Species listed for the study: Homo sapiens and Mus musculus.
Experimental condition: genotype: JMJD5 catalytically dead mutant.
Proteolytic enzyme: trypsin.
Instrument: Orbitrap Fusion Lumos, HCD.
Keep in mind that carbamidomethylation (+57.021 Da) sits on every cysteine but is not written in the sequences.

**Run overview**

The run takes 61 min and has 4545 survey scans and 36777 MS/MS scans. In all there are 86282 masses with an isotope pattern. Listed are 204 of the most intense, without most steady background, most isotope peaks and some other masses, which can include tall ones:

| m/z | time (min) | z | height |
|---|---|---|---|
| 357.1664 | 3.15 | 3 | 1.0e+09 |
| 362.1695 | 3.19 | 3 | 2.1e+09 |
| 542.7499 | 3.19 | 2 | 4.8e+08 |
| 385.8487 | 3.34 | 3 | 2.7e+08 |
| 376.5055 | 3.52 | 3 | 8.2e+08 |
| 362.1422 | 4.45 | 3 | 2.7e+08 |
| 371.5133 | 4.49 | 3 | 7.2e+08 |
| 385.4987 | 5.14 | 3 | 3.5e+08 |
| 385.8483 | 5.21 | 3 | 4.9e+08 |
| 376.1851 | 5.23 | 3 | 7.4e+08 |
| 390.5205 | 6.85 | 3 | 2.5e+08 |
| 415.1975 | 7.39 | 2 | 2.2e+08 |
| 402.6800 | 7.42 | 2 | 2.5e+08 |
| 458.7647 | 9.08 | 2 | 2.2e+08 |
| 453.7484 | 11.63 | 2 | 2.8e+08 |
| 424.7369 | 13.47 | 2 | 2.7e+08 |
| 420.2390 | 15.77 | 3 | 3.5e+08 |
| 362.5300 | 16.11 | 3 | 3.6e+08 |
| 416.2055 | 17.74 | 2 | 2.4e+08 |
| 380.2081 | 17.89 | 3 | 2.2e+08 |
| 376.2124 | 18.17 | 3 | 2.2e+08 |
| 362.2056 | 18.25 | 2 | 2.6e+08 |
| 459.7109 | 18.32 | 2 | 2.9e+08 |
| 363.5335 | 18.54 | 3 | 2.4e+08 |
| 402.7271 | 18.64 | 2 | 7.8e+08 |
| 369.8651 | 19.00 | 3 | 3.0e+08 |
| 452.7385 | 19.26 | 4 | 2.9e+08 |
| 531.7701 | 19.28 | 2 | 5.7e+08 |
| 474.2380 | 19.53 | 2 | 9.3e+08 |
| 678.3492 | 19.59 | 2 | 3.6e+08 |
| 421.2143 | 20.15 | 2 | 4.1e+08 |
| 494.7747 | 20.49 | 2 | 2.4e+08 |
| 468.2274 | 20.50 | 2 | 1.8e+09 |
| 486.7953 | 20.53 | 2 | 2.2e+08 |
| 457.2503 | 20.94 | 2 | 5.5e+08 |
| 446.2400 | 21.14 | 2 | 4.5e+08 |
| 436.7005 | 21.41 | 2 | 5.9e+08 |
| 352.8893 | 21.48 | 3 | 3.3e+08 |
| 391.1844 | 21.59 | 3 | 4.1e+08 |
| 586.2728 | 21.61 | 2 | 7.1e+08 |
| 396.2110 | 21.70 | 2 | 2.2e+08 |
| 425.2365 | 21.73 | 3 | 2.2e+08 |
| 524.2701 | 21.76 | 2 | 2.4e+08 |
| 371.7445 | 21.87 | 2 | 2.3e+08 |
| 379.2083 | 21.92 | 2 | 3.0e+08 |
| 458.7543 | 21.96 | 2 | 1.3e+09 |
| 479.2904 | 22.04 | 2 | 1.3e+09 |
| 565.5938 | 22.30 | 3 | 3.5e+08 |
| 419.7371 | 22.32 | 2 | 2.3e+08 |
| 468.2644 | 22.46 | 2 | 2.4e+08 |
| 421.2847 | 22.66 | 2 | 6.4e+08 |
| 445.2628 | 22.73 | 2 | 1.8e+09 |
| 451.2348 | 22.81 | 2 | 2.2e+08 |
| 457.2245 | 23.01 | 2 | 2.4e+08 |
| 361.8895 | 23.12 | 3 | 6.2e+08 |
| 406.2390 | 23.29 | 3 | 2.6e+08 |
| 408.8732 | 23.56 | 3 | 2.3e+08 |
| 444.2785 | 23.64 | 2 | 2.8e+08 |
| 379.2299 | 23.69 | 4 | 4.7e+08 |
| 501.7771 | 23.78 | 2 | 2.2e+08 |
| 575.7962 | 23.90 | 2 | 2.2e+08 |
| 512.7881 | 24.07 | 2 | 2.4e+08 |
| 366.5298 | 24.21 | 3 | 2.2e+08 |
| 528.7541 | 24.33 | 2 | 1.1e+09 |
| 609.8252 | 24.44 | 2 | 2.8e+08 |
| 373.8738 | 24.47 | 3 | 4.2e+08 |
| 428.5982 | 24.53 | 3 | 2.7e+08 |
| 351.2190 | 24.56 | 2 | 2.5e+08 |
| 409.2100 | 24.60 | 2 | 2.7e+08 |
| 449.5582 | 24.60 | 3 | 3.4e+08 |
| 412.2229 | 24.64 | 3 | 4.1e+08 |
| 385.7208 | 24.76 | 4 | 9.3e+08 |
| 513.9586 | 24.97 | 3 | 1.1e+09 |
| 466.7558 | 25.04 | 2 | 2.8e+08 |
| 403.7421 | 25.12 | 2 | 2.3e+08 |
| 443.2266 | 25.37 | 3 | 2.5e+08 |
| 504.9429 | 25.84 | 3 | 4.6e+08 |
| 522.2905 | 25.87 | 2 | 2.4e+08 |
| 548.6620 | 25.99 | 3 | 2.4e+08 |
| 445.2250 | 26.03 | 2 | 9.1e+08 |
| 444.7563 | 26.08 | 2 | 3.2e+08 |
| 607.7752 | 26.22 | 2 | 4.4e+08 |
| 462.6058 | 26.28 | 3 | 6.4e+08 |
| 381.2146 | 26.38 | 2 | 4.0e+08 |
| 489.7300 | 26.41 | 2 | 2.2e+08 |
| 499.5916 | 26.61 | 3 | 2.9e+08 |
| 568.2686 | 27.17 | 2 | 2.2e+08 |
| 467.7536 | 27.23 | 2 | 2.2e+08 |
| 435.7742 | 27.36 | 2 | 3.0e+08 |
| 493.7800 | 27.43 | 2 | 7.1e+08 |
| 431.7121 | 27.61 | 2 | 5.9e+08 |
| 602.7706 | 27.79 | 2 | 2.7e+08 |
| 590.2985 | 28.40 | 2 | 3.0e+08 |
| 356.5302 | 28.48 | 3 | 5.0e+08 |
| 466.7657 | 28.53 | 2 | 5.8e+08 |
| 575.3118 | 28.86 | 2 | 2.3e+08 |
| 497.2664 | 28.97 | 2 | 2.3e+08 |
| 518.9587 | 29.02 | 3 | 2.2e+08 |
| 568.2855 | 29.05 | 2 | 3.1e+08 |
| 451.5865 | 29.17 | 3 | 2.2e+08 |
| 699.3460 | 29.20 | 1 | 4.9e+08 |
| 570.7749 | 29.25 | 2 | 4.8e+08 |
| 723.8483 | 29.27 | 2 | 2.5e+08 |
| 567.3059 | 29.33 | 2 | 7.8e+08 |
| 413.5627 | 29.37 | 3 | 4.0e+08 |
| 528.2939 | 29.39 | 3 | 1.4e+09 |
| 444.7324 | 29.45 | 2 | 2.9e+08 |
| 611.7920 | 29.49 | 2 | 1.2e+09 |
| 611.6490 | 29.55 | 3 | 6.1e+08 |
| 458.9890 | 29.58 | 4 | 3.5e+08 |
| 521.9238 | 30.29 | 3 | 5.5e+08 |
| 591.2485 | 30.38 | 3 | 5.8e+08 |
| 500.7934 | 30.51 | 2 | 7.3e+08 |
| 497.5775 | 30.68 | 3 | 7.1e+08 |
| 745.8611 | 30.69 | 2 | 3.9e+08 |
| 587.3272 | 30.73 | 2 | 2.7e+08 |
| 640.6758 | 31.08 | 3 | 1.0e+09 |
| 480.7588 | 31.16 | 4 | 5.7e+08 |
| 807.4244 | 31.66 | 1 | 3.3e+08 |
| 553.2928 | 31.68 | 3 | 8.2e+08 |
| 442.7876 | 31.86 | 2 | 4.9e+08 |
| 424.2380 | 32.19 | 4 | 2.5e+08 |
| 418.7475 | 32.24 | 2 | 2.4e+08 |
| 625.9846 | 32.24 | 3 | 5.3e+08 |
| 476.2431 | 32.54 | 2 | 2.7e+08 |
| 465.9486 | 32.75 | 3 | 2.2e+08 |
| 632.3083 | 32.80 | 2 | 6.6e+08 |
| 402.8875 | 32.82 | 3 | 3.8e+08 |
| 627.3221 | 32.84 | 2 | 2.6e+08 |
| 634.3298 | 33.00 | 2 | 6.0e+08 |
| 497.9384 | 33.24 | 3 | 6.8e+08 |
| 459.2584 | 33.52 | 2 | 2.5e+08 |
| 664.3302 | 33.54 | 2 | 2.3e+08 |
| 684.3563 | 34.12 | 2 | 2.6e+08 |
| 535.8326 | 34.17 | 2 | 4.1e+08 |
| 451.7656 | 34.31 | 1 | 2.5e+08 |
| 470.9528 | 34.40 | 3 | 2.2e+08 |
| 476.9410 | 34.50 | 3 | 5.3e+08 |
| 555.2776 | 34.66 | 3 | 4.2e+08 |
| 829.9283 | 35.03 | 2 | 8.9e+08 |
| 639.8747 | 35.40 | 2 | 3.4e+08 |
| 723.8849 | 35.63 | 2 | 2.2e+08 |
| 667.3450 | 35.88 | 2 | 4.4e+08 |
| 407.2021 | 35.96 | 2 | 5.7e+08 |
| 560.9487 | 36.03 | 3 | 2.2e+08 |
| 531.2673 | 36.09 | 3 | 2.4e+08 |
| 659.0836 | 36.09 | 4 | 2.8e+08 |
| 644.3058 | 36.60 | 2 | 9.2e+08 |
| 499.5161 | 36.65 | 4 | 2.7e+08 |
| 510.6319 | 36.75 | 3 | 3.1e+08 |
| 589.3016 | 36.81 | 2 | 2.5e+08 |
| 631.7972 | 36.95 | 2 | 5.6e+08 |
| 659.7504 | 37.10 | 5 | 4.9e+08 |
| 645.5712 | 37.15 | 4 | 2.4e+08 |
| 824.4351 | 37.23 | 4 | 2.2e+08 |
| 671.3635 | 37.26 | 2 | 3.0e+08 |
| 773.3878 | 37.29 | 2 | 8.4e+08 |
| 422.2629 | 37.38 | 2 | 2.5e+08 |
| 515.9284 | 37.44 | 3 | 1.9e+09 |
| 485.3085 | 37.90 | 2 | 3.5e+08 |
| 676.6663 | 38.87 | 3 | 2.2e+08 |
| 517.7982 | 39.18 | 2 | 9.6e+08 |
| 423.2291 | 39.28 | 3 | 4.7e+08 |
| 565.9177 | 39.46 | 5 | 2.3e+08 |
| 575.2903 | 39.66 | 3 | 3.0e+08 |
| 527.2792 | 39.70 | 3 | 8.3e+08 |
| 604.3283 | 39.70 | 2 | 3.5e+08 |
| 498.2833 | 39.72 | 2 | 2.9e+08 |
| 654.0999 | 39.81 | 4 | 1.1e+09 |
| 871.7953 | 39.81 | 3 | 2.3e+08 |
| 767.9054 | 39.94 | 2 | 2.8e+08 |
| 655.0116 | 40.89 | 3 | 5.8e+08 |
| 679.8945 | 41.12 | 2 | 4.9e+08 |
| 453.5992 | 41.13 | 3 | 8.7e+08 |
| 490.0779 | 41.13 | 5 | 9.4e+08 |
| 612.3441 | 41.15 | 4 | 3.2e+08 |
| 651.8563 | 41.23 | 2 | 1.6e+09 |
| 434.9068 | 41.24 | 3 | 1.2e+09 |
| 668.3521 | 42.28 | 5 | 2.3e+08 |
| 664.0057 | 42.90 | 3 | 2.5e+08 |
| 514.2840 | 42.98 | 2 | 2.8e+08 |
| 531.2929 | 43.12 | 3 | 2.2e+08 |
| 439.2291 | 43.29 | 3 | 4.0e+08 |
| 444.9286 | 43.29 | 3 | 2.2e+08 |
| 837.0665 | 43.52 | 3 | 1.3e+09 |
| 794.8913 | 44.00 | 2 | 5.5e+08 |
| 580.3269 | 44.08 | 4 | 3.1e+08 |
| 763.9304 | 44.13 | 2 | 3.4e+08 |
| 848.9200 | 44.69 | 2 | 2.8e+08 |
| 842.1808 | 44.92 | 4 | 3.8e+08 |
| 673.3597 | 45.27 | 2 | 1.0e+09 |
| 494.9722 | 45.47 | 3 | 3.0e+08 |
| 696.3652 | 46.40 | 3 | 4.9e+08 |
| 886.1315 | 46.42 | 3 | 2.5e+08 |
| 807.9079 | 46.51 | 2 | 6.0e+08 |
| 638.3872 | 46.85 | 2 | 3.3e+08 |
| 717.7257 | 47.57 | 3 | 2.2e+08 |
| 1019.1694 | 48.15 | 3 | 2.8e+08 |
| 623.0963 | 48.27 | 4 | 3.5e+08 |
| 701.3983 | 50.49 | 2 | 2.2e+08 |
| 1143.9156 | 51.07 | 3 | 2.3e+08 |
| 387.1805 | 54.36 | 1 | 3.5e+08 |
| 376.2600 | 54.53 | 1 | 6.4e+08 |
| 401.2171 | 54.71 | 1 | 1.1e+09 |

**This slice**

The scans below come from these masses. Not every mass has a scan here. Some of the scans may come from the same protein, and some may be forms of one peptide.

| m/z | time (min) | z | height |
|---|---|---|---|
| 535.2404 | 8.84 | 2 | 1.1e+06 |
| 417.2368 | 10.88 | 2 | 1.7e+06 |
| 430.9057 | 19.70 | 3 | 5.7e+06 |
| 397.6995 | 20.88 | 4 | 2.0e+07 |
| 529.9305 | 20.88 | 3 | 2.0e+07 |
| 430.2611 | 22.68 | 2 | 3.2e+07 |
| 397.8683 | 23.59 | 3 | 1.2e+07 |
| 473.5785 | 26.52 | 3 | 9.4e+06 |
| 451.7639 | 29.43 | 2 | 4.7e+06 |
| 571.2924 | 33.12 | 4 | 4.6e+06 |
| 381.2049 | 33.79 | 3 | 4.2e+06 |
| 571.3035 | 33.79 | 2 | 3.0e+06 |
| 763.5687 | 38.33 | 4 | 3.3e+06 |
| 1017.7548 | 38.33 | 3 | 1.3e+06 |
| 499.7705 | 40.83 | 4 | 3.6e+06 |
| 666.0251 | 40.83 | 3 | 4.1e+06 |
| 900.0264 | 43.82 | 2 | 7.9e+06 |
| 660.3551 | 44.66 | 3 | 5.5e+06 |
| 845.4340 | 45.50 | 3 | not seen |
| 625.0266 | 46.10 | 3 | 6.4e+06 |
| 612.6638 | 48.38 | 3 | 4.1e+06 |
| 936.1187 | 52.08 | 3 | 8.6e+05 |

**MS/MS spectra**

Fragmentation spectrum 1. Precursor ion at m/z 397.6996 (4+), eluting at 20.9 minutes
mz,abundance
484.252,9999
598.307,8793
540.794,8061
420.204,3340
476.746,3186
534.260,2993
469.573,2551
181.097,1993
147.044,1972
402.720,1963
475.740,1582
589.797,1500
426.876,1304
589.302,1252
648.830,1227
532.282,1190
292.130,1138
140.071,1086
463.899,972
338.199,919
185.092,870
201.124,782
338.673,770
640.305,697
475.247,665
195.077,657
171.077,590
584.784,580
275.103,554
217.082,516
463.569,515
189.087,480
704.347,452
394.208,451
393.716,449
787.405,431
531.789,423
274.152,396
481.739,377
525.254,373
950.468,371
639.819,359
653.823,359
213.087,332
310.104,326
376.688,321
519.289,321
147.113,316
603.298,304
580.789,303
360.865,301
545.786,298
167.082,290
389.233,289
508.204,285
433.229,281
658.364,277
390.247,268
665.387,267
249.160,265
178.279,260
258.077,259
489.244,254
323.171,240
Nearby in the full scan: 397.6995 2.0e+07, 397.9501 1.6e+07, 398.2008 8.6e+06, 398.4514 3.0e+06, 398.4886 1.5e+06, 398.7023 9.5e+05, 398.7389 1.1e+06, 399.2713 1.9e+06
Best hit: YQTDLYERERSK, very strong
Fragment matches:
  147.113 y1
  390.247 y3
  519.289 y4
  338.199 y5^2
  402.720 y6^2
  484.252 y7^2
  323.171 y7^3
  540.794 y8^2
  360.865 y8^3
  598.307 y9^2
  648.830 y10^2
  292.130 b2
  508.204 b4
  658.364 y5-NH3
  787.405 y6-NH3
  393.716 y6-H2O^2
  394.208 y6-NH3^2
  950.468 y7-NH3
  475.247 y7-H2O^2
  475.740 y7-NH3^2
  531.789 y8-H2O^2
  532.282 y8-NH3^2
  589.302 y9-H2O^2
  589.797 y9-NH3^2
  704.347 y11-NH3^2
  275.103 b2-NH3
  189.087 int(TD-CO)
  217.082 int(TD)

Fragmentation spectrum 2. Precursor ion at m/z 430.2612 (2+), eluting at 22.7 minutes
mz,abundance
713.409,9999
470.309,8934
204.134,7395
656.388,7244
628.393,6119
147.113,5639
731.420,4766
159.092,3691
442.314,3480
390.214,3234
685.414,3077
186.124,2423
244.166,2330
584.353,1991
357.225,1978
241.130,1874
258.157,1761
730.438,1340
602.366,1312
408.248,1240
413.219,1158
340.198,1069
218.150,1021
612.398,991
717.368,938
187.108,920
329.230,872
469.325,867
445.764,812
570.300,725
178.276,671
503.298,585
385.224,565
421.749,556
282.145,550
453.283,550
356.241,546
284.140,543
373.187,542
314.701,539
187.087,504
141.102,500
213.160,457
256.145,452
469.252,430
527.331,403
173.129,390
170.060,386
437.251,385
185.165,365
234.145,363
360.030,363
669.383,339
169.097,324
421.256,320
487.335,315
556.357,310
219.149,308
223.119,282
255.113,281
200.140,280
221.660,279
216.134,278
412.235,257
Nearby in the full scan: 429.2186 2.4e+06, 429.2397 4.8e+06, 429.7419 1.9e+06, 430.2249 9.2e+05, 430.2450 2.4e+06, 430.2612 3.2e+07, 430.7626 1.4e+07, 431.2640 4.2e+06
Best hit: TRVIWGK, very strong
Fragment matches:
  147.113 y1
  204.134 y2
  390.214 y3
  503.298 y4
  602.366 y5
  258.157 b2
  357.225 b3
  470.309 b4
  656.388 b5
  713.409 b6
  186.124 y2-H2O
  187.108 y2-NH3
  373.187 y3-NH3
  241.130 b2-NH3
  340.198 b3-NH3
  453.283 b4-NH3
  329.230 a3
  442.314 a4
  628.393 a5
  685.414 a6
  421.256 prec-H2O^2
  421.749 prec-NH3^2
  185.165 int(VI-CO)
  213.160 int(VI)
  159.092 imm W

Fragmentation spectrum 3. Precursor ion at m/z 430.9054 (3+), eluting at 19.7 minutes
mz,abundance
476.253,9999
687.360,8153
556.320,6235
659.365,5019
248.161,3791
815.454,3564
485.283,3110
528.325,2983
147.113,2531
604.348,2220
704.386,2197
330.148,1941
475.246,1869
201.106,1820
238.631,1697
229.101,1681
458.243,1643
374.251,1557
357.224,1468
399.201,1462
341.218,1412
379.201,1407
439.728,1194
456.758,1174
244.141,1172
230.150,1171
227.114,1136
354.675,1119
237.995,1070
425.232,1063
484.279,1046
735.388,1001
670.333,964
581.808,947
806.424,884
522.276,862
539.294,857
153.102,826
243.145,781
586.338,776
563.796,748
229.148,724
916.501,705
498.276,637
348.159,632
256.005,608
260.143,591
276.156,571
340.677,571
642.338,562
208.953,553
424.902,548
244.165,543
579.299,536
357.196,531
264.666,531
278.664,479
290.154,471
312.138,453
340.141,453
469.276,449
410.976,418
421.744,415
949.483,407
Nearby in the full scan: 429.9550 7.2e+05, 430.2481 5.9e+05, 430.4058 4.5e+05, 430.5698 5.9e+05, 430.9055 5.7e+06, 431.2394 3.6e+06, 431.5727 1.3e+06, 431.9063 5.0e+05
Best hit: SRIQAMKPMTK, very strong
Fragment matches:
  147.113 y1
  248.161 y2
  379.201 y3
  476.253 y4
  238.631 y4^2
  604.348 y5
  735.388 y6
  806.424 y7
  244.141 b2
  357.224 b3
  485.283 b4
  243.145 b4^2
  556.320 b5
  278.664 b5^2
  687.360 b6
  815.454 b7
  456.758 b8^2
  522.276 b9^2
  230.150 y2-H2O
  458.243 y4-H2O
  586.338 y5-H2O
  227.114 b2-NH3
  539.294 b5-NH3
  670.333 b6-NH3
  563.796 b10-H2O^2
  528.325 a5
  659.365 a6
  424.902 prec-H2O^3
  425.232 prec-NH3^3
  201.106 int(PM-CO)
  229.101 int(PM)
  260.143 int(MK)
  312.138 int(PMT-H2O)
  330.148 int(PMT)
  357.196 int(MKP)

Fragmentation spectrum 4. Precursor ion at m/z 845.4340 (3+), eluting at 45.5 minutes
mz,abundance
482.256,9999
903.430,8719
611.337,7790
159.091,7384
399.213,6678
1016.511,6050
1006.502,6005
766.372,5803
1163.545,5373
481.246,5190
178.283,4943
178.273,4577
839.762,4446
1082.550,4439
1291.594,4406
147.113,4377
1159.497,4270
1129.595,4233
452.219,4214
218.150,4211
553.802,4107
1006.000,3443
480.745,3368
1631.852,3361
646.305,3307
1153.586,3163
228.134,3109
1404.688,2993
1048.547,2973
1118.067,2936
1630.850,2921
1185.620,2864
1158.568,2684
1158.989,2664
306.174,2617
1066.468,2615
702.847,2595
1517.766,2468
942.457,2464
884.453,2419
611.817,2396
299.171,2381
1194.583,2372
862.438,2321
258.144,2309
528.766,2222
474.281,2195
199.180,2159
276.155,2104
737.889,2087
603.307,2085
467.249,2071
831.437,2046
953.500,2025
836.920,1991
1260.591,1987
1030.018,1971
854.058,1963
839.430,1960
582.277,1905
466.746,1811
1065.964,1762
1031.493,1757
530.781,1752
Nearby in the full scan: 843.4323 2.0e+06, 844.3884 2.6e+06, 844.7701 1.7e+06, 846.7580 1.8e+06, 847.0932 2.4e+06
Best hit: FSLERQTWDQLLLHYQQEAK selected as M+1, very strong
Fragment matches:
  147.113 y1
  218.150 y2
  603.307 y5
  766.372 y6
  903.430 y7
  452.219 y7^2
  1016.511 y8
  1129.595 y9
  862.438 b7
  1163.545 b9
  582.277 b9^2
  1291.594 b10
  646.305 b10^2
  1404.688 b11
  702.847 b11^2
  1517.766 b12
  1630.850 b13
  884.453 b14^2
  1030.018 b16^2
  1158.568 b18^2
  942.457 y15-NH3^2
  1031.493 b8-NH3
  839.430 prec-NH3^3
  159.091 imm W
  839.762 prec-NH3^3 13C
  1631.852 b13 13C

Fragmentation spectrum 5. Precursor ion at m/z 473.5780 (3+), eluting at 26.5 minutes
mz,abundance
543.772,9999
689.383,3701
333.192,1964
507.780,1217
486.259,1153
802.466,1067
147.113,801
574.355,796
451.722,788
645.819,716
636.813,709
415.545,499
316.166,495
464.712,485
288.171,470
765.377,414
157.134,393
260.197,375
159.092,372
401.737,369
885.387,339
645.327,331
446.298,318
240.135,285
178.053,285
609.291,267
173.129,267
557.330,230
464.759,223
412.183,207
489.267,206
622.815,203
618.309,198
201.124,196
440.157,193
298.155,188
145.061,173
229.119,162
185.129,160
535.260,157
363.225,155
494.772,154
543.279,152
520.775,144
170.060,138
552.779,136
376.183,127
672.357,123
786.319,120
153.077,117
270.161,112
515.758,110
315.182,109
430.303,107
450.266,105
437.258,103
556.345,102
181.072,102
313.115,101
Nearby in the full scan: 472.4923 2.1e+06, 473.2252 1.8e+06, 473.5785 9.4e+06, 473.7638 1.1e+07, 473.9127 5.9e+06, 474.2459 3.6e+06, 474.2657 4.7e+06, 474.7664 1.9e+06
Best hit: ALVRERMDDWK, very strong
Fragment matches:
  147.113 y1
  333.192 y2
  185.129 b2
  363.225 b6^2
  486.259 b8^2
  543.772 b9^2
  636.813 b10^2
  315.182 y2-H2O
  316.166 y2-NH3
  609.291 y9-NH3^2
  535.260 b9-NH3^2
  157.134 a2
  159.092 imm W
Probably mixed in: GSIDQSVLK/2 at m/z 473.76, with b2 145.061, y2 260.197, y4 446.298, y5 574.355, y6 689.383, y7 802.466

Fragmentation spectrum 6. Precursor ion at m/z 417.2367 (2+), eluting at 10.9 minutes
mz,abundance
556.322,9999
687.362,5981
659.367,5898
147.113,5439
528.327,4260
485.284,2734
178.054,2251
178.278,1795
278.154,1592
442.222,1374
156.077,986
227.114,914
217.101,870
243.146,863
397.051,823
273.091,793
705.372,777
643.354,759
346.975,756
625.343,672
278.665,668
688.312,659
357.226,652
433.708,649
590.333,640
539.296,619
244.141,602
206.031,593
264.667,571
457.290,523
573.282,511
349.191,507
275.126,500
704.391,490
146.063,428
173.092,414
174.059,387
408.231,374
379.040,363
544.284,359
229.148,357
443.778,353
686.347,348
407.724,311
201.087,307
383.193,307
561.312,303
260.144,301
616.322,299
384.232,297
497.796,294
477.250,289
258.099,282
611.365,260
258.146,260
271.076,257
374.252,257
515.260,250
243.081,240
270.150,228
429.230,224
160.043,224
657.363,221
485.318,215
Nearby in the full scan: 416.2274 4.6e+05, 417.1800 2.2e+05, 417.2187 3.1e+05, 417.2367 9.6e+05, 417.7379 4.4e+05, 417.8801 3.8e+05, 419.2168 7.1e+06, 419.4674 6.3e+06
Against scan 3, the neutral mass is about 457.24 Da lighter. Shared peaks include that scan's b2, b3, b4, b4^2, b5, b5^2, b6 and y1. Shifted by that mass: scan 3's y6 to 278.154 (y2 here), y7 to 349.191 (y3 here).
Best hit: SRIQAMK, strong
Fragment matches:
  147.113 y1
  278.154 y2
  349.191 y3
  477.250 y4
  590.333 y5
  244.141 b2
  357.226 b3
  485.284 b4
  243.146 b4^2
  556.322 b5
  278.665 b5^2
  687.362 b6
  260.144 y2-H2O
  227.114 b2-NH3
  539.296 b5-NH3
  270.150 b5-NH3^2
  457.290 a4
  528.327 a5
  659.367 a6
  408.231 prec-H2O^2

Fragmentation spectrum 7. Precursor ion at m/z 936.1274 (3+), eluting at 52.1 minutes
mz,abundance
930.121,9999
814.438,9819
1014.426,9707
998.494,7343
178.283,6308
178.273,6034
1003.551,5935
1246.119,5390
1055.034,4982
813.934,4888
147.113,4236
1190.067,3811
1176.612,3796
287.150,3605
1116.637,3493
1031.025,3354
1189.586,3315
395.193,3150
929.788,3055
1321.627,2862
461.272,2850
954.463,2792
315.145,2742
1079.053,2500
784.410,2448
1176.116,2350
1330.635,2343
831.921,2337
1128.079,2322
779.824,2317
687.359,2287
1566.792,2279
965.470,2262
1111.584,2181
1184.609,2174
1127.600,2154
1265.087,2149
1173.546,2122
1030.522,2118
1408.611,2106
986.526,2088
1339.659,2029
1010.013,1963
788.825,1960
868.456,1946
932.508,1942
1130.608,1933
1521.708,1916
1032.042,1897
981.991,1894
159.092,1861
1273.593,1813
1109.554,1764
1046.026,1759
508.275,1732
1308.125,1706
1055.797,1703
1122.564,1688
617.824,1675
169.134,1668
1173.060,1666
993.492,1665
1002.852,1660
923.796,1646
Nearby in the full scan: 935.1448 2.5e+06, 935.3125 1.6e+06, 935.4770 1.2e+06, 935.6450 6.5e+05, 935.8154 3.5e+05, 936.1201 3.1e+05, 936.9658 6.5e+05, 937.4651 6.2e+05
Best hit: QWLNMDEREMENIIATVRDSNLK selected as M+1, strong
Fragment matches:
  147.113 y1
  461.272 y4
  932.508 y8
  1003.551 y9
  1116.637 y10
  1189.586 y20^2
  1246.119 y21^2
  315.145 b2
  788.825 b12^2
  1173.060 b19^2
  1273.593 b21^2
  814.438 y7-NH3
  986.526 y9-NH3
  1330.635 y22-NH3^2
  779.824 b12-H2O^2
  1265.087 b21-NH3^2
  1321.627 b22-NH3^2
  287.150 a2
  929.788 prec-H2O^3
  930.121 prec-NH3^3
  159.092 imm W

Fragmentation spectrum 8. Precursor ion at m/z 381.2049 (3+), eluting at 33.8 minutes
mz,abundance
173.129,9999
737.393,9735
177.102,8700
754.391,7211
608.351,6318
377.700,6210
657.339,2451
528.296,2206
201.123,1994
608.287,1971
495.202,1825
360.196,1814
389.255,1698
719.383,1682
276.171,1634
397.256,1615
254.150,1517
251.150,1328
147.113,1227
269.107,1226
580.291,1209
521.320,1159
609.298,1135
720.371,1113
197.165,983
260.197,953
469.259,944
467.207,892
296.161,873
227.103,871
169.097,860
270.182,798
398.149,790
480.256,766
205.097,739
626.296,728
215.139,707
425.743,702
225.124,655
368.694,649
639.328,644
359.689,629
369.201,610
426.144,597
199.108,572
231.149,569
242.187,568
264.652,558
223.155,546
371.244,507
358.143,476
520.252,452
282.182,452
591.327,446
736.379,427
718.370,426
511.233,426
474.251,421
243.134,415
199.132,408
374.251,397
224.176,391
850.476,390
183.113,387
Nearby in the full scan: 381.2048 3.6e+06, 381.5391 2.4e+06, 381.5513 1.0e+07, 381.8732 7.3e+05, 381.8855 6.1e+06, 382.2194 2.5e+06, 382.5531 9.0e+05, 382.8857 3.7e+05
Best hit: GFSLESFRAK, very strong
Fragment matches:
  147.113 y1
  374.251 y3
  521.320 y4
  608.351 y5
  737.393 y6
  369.201 y6^2
  850.476 y7
  425.743 y7^2
  469.259 y8^2
  205.097 b2
  201.123 y2-NH3
  591.327 y5-NH3
  719.383 y6-H2O
  720.371 y6-NH3
  360.196 y6-H2O^2
  177.102 a2
  520.252 int(ESFR)
Probably mixed in: FKIPEMHLK/3 at m/z 381.55, with y2 260.197, b2 276.171, b3 389.255, y3 397.256, y4 528.296, y5 657.339, y6 754.391

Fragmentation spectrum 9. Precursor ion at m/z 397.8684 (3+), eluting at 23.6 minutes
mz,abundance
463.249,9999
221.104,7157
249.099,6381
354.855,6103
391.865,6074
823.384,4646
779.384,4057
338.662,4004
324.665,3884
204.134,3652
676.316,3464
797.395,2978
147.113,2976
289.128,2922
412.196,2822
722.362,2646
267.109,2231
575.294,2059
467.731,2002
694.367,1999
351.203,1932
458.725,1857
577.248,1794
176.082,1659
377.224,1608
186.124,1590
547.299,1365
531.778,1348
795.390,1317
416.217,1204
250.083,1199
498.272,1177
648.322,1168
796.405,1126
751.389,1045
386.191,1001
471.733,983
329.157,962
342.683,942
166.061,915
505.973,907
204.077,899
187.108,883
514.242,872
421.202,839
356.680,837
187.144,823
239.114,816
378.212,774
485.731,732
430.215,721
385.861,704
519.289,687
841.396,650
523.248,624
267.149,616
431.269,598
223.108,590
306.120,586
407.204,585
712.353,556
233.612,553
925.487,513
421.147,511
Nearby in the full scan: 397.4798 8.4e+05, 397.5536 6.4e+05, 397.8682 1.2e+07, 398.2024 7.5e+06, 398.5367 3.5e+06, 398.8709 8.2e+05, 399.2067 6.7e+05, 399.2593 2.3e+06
Best hit: EHGDRVFFGK, very strong
Fragment matches:
  147.113 y1
  204.134 y2
  351.203 y3
  498.272 y4
  377.224 y6^2
  925.487 y8
  463.249 y8^2
  531.778 y9^2
  354.855 y9^3
  267.109 b2
  841.396 b7
  421.202 b7^2
  523.248 b9^2
  186.124 y2-H2O
  187.108 y2-NH3
  249.099 b2-H2O
  306.120 b3-H2O
  421.147 b4-H2O
  577.248 b5-H2O
  289.128 b5-H2O^2
  676.316 b6-H2O
  338.662 b6-H2O^2
  823.384 b7-H2O
  412.196 b7-H2O^2
  485.731 b8-H2O^2
  514.242 b9-H2O^2
  239.114 a2
  391.865 prec-H2O^3
  329.157 int(GDR)

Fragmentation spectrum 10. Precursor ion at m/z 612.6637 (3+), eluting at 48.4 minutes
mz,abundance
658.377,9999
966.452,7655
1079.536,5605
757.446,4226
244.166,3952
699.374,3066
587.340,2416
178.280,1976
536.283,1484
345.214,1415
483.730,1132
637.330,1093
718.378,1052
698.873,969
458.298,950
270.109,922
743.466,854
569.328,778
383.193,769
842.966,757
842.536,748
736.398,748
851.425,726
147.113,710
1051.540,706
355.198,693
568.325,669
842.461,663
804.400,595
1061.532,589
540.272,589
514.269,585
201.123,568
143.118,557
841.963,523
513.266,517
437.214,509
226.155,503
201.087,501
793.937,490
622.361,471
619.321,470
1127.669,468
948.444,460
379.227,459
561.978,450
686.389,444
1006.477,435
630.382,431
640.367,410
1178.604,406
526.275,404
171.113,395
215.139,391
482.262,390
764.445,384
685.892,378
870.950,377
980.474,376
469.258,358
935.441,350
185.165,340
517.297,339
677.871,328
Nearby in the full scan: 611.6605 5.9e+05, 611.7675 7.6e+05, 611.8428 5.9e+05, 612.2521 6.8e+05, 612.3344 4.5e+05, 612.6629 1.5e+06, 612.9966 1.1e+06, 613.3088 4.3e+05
Best hit: GLEHVTVDDLVAEITPK, very strong
Fragment matches:
  147.113 y1
  244.166 y2
  345.214 y3
  458.298 y4
  587.340 y5
  658.377 y6
  757.446 y7
  379.227 y7^2
  171.113 b2
  437.214 b4
  536.283 b5
  637.330 b6
  736.398 b7
  851.425 b8
  966.452 b9
  483.730 b9^2
  1079.536 b10
  540.272 b10^2
  1178.604 b11
  226.155 y2-H2O
  569.328 y5-H2O
  640.367 y6-H2O
  619.321 b6-H2O
  948.444 b9-H2O
  1061.532 b10-H2O
  143.118 a2
  1051.540 a10
  201.087 int(AE)
  201.123 int(VT)
  215.139 int(IT)

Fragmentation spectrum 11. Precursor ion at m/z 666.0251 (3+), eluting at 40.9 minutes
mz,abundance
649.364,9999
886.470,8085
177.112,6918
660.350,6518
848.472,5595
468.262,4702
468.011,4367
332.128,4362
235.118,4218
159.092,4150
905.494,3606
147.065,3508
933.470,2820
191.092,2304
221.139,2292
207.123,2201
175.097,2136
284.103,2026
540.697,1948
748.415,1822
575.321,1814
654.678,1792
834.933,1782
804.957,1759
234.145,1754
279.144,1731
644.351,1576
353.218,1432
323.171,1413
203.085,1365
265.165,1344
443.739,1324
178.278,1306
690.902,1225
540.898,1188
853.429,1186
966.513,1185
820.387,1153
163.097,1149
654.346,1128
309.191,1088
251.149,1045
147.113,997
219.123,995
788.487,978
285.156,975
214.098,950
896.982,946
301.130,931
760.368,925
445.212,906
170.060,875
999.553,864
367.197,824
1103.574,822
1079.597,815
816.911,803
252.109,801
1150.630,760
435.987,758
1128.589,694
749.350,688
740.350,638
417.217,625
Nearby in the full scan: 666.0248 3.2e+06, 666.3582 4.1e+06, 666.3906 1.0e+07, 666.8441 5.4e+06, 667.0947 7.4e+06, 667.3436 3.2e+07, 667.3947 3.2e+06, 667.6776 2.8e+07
Best hit: WNSLDEGRHLTLNLLSK, very strong
Fragment matches:
  147.113 y1
  234.145 y2
  788.487 y7
  690.902 y12^2
  748.415 y13^2
  804.957 y14^2
  848.472 y15^2
  905.494 y16^2
  301.130 b2
  896.982 y16-NH3^2
  284.103 b2-NH3
  760.368 b13-NH3^2
  816.911 b14-NH3^2
  660.350 prec-NH3^3
  159.092 imm W

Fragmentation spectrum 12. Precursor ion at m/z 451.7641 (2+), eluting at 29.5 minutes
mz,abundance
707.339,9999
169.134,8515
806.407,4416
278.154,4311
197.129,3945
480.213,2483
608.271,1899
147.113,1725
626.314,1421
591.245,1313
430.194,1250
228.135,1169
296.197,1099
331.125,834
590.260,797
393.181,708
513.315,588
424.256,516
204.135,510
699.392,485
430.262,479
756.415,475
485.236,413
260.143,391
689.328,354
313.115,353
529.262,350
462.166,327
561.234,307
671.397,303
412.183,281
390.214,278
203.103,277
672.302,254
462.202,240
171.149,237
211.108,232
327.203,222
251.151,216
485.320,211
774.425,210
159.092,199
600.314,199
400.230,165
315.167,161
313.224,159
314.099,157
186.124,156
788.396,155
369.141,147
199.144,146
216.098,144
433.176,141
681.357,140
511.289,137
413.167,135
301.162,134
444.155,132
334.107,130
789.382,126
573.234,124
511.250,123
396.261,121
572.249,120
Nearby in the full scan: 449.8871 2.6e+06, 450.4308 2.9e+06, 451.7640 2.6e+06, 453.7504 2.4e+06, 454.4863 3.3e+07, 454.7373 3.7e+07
Best hit: unassigned

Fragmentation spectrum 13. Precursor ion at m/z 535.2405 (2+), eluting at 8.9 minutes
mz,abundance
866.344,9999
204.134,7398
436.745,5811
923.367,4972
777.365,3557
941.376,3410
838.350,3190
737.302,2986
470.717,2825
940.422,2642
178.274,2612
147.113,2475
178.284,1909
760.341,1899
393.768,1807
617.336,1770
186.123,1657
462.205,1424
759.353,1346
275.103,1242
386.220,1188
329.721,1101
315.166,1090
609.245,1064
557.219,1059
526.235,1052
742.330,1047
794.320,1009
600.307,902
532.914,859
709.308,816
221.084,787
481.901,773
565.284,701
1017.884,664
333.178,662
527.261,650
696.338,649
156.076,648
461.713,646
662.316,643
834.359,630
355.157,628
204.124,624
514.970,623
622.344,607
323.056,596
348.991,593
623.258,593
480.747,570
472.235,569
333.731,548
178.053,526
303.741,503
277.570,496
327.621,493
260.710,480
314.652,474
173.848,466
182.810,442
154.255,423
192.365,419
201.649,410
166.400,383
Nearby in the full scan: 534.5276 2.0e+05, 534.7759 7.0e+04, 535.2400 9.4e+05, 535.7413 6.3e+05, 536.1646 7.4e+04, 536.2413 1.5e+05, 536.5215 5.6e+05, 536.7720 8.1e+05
Best hit: [Acetyl]-SYCRQEGK, very strong
Fragment matches:
  147.113 y1
  204.134 y2
  333.178 y3
  617.336 y5
  777.365 y6
  940.422 y7
  470.717 y7^2
  609.245 b4
  737.302 b5
  866.344 b6
  923.367 b7
  186.123 y2-H2O
  315.166 y3-H2O
  600.307 y5-NH3
  759.353 y6-H2O
  760.341 y6-NH3
  461.713 y7-H2O^2
  462.205 y7-NH3^2
  275.103 b2-H2O
  709.308 a5
  838.350 a6
  526.235 prec-H2O^2

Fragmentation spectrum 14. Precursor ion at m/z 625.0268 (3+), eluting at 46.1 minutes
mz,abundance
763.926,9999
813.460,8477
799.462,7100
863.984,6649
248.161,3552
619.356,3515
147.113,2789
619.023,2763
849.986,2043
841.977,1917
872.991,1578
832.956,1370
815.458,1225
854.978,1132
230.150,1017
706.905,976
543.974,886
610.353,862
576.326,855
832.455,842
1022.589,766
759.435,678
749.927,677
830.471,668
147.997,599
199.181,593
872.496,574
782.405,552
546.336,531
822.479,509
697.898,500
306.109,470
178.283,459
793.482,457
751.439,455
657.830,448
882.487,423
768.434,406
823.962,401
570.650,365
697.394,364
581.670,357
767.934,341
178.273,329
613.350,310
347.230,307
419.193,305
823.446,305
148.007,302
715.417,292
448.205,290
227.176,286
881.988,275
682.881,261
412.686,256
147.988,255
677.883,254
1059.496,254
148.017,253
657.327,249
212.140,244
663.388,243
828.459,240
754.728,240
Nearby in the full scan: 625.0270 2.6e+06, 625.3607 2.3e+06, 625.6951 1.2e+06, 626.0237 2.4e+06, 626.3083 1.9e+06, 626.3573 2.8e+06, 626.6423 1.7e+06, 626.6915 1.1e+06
Best hit: [Acetyl]-ALPRLTGALRSFSNVTK, very strong
Fragment matches:
  147.113 y1
  248.161 y2
  347.230 y3
  782.405 y7
  697.394 y13^2
  751.439 b7
  822.479 b8
  546.336 b10^2
  663.388 b12^2
  706.905 b13^2
  763.926 b14^2
  813.460 b15^2
  863.984 b16^2
  230.150 y2-H2O
  815.458 y15-NH3^2
  697.898 b13-H2O^2
  854.978 b16-H2O^2
  619.023 prec-H2O^3
  619.356 prec-NH3^3

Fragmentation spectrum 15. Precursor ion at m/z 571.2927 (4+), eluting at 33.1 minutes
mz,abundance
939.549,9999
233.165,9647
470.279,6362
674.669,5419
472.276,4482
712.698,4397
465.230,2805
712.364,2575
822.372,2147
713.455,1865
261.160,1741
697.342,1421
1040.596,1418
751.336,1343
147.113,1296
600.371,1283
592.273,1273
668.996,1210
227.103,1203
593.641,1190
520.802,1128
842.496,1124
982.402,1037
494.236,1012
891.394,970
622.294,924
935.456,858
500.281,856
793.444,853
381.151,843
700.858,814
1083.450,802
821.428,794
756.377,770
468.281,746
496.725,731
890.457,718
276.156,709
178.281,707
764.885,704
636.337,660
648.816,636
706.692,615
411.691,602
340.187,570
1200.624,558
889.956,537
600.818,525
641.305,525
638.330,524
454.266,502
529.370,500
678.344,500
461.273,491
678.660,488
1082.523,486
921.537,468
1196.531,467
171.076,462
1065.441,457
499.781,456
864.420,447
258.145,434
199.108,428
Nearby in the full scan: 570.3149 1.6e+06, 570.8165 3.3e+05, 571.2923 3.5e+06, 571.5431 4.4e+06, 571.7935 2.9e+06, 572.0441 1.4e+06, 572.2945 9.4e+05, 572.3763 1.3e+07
Best hit: FLNEHLQEACTPELKPVEK, very strong
Fragment matches:
  147.113 y1
  276.156 y2
  472.276 y4
  600.371 y5
  713.455 y6
  842.496 y7
  939.549 y8
  470.279 y8^2
  1040.596 y9
  520.802 y9^2
  1200.624 y10
  600.818 y10^2
  636.337 y11^2
  700.858 y12^2
  764.885 y13^2
  821.428 y14^2
  889.956 y15^2
  593.641 y15^3
  674.669 y17^3
  712.364 y18^3
  261.160 b2
  641.305 b5
  1082.523 b9
  258.145 y2-H2O
  454.266 y4-H2O
  921.537 y8-H2O
  461.273 y8-H2O^2
  756.377 y13-NH3^2
  233.165 a2
  199.108 int(TP)
  227.103 int(PE)
  340.187 int(PEL)
  381.151 int(NEH)
  468.281 int(PELK)
  494.236 int(LNEH)
  712.698 y18^3 13C
  890.457 y15^2 13C

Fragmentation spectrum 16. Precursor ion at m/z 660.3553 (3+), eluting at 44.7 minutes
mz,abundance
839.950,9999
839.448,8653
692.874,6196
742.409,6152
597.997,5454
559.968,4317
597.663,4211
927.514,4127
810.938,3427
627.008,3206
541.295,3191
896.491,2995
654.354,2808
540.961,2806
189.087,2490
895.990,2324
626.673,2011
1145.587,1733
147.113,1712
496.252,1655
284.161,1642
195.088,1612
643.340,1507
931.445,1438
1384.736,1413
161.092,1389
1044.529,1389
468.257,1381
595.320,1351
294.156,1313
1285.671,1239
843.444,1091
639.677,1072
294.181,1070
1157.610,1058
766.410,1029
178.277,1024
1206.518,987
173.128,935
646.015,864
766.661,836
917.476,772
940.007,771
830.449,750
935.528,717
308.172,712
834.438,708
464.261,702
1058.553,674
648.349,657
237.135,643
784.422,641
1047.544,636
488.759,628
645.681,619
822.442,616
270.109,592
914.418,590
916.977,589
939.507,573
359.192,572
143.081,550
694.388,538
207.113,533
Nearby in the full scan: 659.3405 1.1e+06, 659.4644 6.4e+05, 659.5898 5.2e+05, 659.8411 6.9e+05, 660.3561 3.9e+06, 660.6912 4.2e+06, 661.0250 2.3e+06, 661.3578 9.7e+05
Best hit: TSIGHVVQLLYRASCFK, very strong
Fragment matches:
  147.113 y1
  294.181 y2
  931.445 y7
  1044.529 y8
  1157.610 y9
  1285.671 y10
  643.340 y10^2
  1384.736 y11
  692.874 y11^2
  742.409 y12^2
  810.938 y13^2
  839.448 y14^2
  559.968 y14^3
  895.990 y15^2
  597.663 y15^3
  939.507 y16^2
  626.673 y16^3
  189.087 b2
  359.192 b4
  496.252 b5
  595.320 b6
  694.388 b7
  822.442 b8
  935.528 b9
  843.444 b15^2
  916.977 b16^2
  914.418 y7-NH3
  830.449 y14-H2O^2
  284.161 b3-H2O
  834.438 b15-H2O^2
  161.092 a2
  468.257 a5
  654.354 prec-H2O^3
  195.088 int(GH)
  237.135 int(HV)
  294.156 int(GHV)
  308.172 int(IGH)
  464.261 int(HVVQ)
  597.997 y15^3 13C
  627.008 y16^3 13C
  839.950 y14^2 13C
  896.491 y15^2 13C
  917.476 b16^2 13C
  940.007 y16^2 13C

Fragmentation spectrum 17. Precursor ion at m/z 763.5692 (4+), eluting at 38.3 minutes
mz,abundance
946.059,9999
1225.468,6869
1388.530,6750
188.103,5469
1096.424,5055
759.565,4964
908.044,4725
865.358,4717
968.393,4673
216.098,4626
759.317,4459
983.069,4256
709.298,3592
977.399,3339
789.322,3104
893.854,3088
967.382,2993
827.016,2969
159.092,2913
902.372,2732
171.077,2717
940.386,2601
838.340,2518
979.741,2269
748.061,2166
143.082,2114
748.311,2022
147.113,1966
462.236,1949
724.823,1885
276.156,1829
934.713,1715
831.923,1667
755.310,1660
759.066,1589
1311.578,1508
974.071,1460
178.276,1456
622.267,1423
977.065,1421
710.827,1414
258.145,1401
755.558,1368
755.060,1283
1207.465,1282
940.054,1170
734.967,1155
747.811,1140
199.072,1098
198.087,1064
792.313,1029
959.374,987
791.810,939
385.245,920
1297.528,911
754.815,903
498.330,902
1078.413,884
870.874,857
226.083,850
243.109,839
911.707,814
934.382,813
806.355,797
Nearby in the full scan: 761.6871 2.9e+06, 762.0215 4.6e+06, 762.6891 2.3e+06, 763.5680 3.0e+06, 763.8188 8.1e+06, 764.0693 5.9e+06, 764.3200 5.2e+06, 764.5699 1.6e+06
Best hit: NTNQDIYREMGFGHYEEEESCWEK, very strong
Fragment matches:
  147.113 y1
  276.156 y2
  462.236 y3
  622.267 y4
  709.298 y5
  838.340 y6
  967.382 y7
  1096.424 y8
  1225.468 y9
  1388.530 y10
  791.810 y12^2
  893.854 y14^2
  959.374 y15^2
  734.967 y17^3
  789.322 y18^3
  827.016 y19^3
  1297.528 y20^2
  908.044 y21^3
  946.059 y22^3
  979.741 y23^3
  216.098 b2
  258.145 y2-H2O
  1078.413 y8-H2O
  1207.465 y9-H2O
  198.087 b2-H2O
  199.072 b2-NH3
  188.103 a2
  759.066 prec-H2O^4
  759.317 prec-NH3^4
  243.109 int(NQ)
  159.092 imm W
  759.565 prec-NH3^4 13C
  792.313 y12^2 13C

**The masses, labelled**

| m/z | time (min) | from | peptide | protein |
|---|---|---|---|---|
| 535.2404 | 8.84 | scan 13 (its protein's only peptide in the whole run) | [Acetyl]-SYCRQEGK | CHCHD4 (rests on one peptide) |
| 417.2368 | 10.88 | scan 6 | SRIQAMK | ARL6IP4 |
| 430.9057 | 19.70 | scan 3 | SRIQAMKPMTK | ARL6IP4 |
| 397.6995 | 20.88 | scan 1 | YQTDLYERERSK | PPIL4 |
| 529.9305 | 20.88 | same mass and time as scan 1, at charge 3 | YQTDLYERERSK | PPIL4 |
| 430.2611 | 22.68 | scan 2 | TRVIWGK | RPL35A |
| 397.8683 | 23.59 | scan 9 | EHGDRVFFGK | ASCC3 |
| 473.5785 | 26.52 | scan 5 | ALVRERMDDWK | ASCC3 |
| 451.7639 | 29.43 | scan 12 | unknown | - |
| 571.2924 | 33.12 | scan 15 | FLNEHLQEACTPELKPVEK | ASCC3 |
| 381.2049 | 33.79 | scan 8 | GFSLESFRAK | DSN1 |
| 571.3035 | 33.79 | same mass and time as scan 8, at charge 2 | GFSLESFRAK | DSN1 |
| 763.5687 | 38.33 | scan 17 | NTNQDIYREMGFGHYEEEESCWEK | PPIL4 |
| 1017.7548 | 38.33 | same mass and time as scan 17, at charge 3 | NTNQDIYREMGFGHYEEEESCWEK | PPIL4 |
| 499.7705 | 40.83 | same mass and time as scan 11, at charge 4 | WNSLDEGRHLTLNLLSK | RC3H2 |
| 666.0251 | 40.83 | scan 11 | WNSLDEGRHLTLNLLSK | RC3H2 |
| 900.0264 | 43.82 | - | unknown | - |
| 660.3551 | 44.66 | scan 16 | TSIGHVVQLLYRASCFK | RC3H2 (or a close relative) |
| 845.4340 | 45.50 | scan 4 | FSLERQTWDQLLLHYQQEAK selected as M+1 | DSN1 |
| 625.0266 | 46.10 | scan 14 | [Acetyl]-ALPRLTGALRSFSNVTK | ASCC3 |
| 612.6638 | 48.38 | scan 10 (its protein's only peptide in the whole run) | GLEHVTVDDLVAEITPK | ENY2 (rests on one peptide) |
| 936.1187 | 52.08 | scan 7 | QWLNMDEREMENIIATVRDSNLK selected as M+1 | ASCC3 |

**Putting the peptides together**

- Scans 1 and 17: 2 peptides of Peptidyl-prolyl cis-trans isomerase-like 4 (PPIL4, Q8WUA2). These scans cover residues 406-429 and 461-472 of its 492 residues.
- Scans 3 and 6: 2 peptides of ADP-ribosylation factor-like protein 6-interacting protein 4 (ARL6IP4, Q66PJ3). These scans cover residues 164-174 of its 237 residues.
- Scans 4 and 8: 2 peptides of Kinetochore-associated protein DSN1 homolog (DSN1, Q9H410). These scans cover residues 158-167 and 218-237 of its 356 residues.
- Scans 5, 7, 9, 14 and 15: 5 peptides of Activating signal cointegrator 1 complex subunit 3 (ASCC3, Q8N3C0). These scans cover residues 2-18, 156-165, 199-217, 1383-1393 and 1587-1609 of its 2202 residues.
- Scans 11 and 16: 2 peptides of Roquin-2 (RC3H2, Q9HBD1). These scans cover residues 237-253 and 1015-1031 of its 1191 residues. 1 of the peptides could also come from a close relative.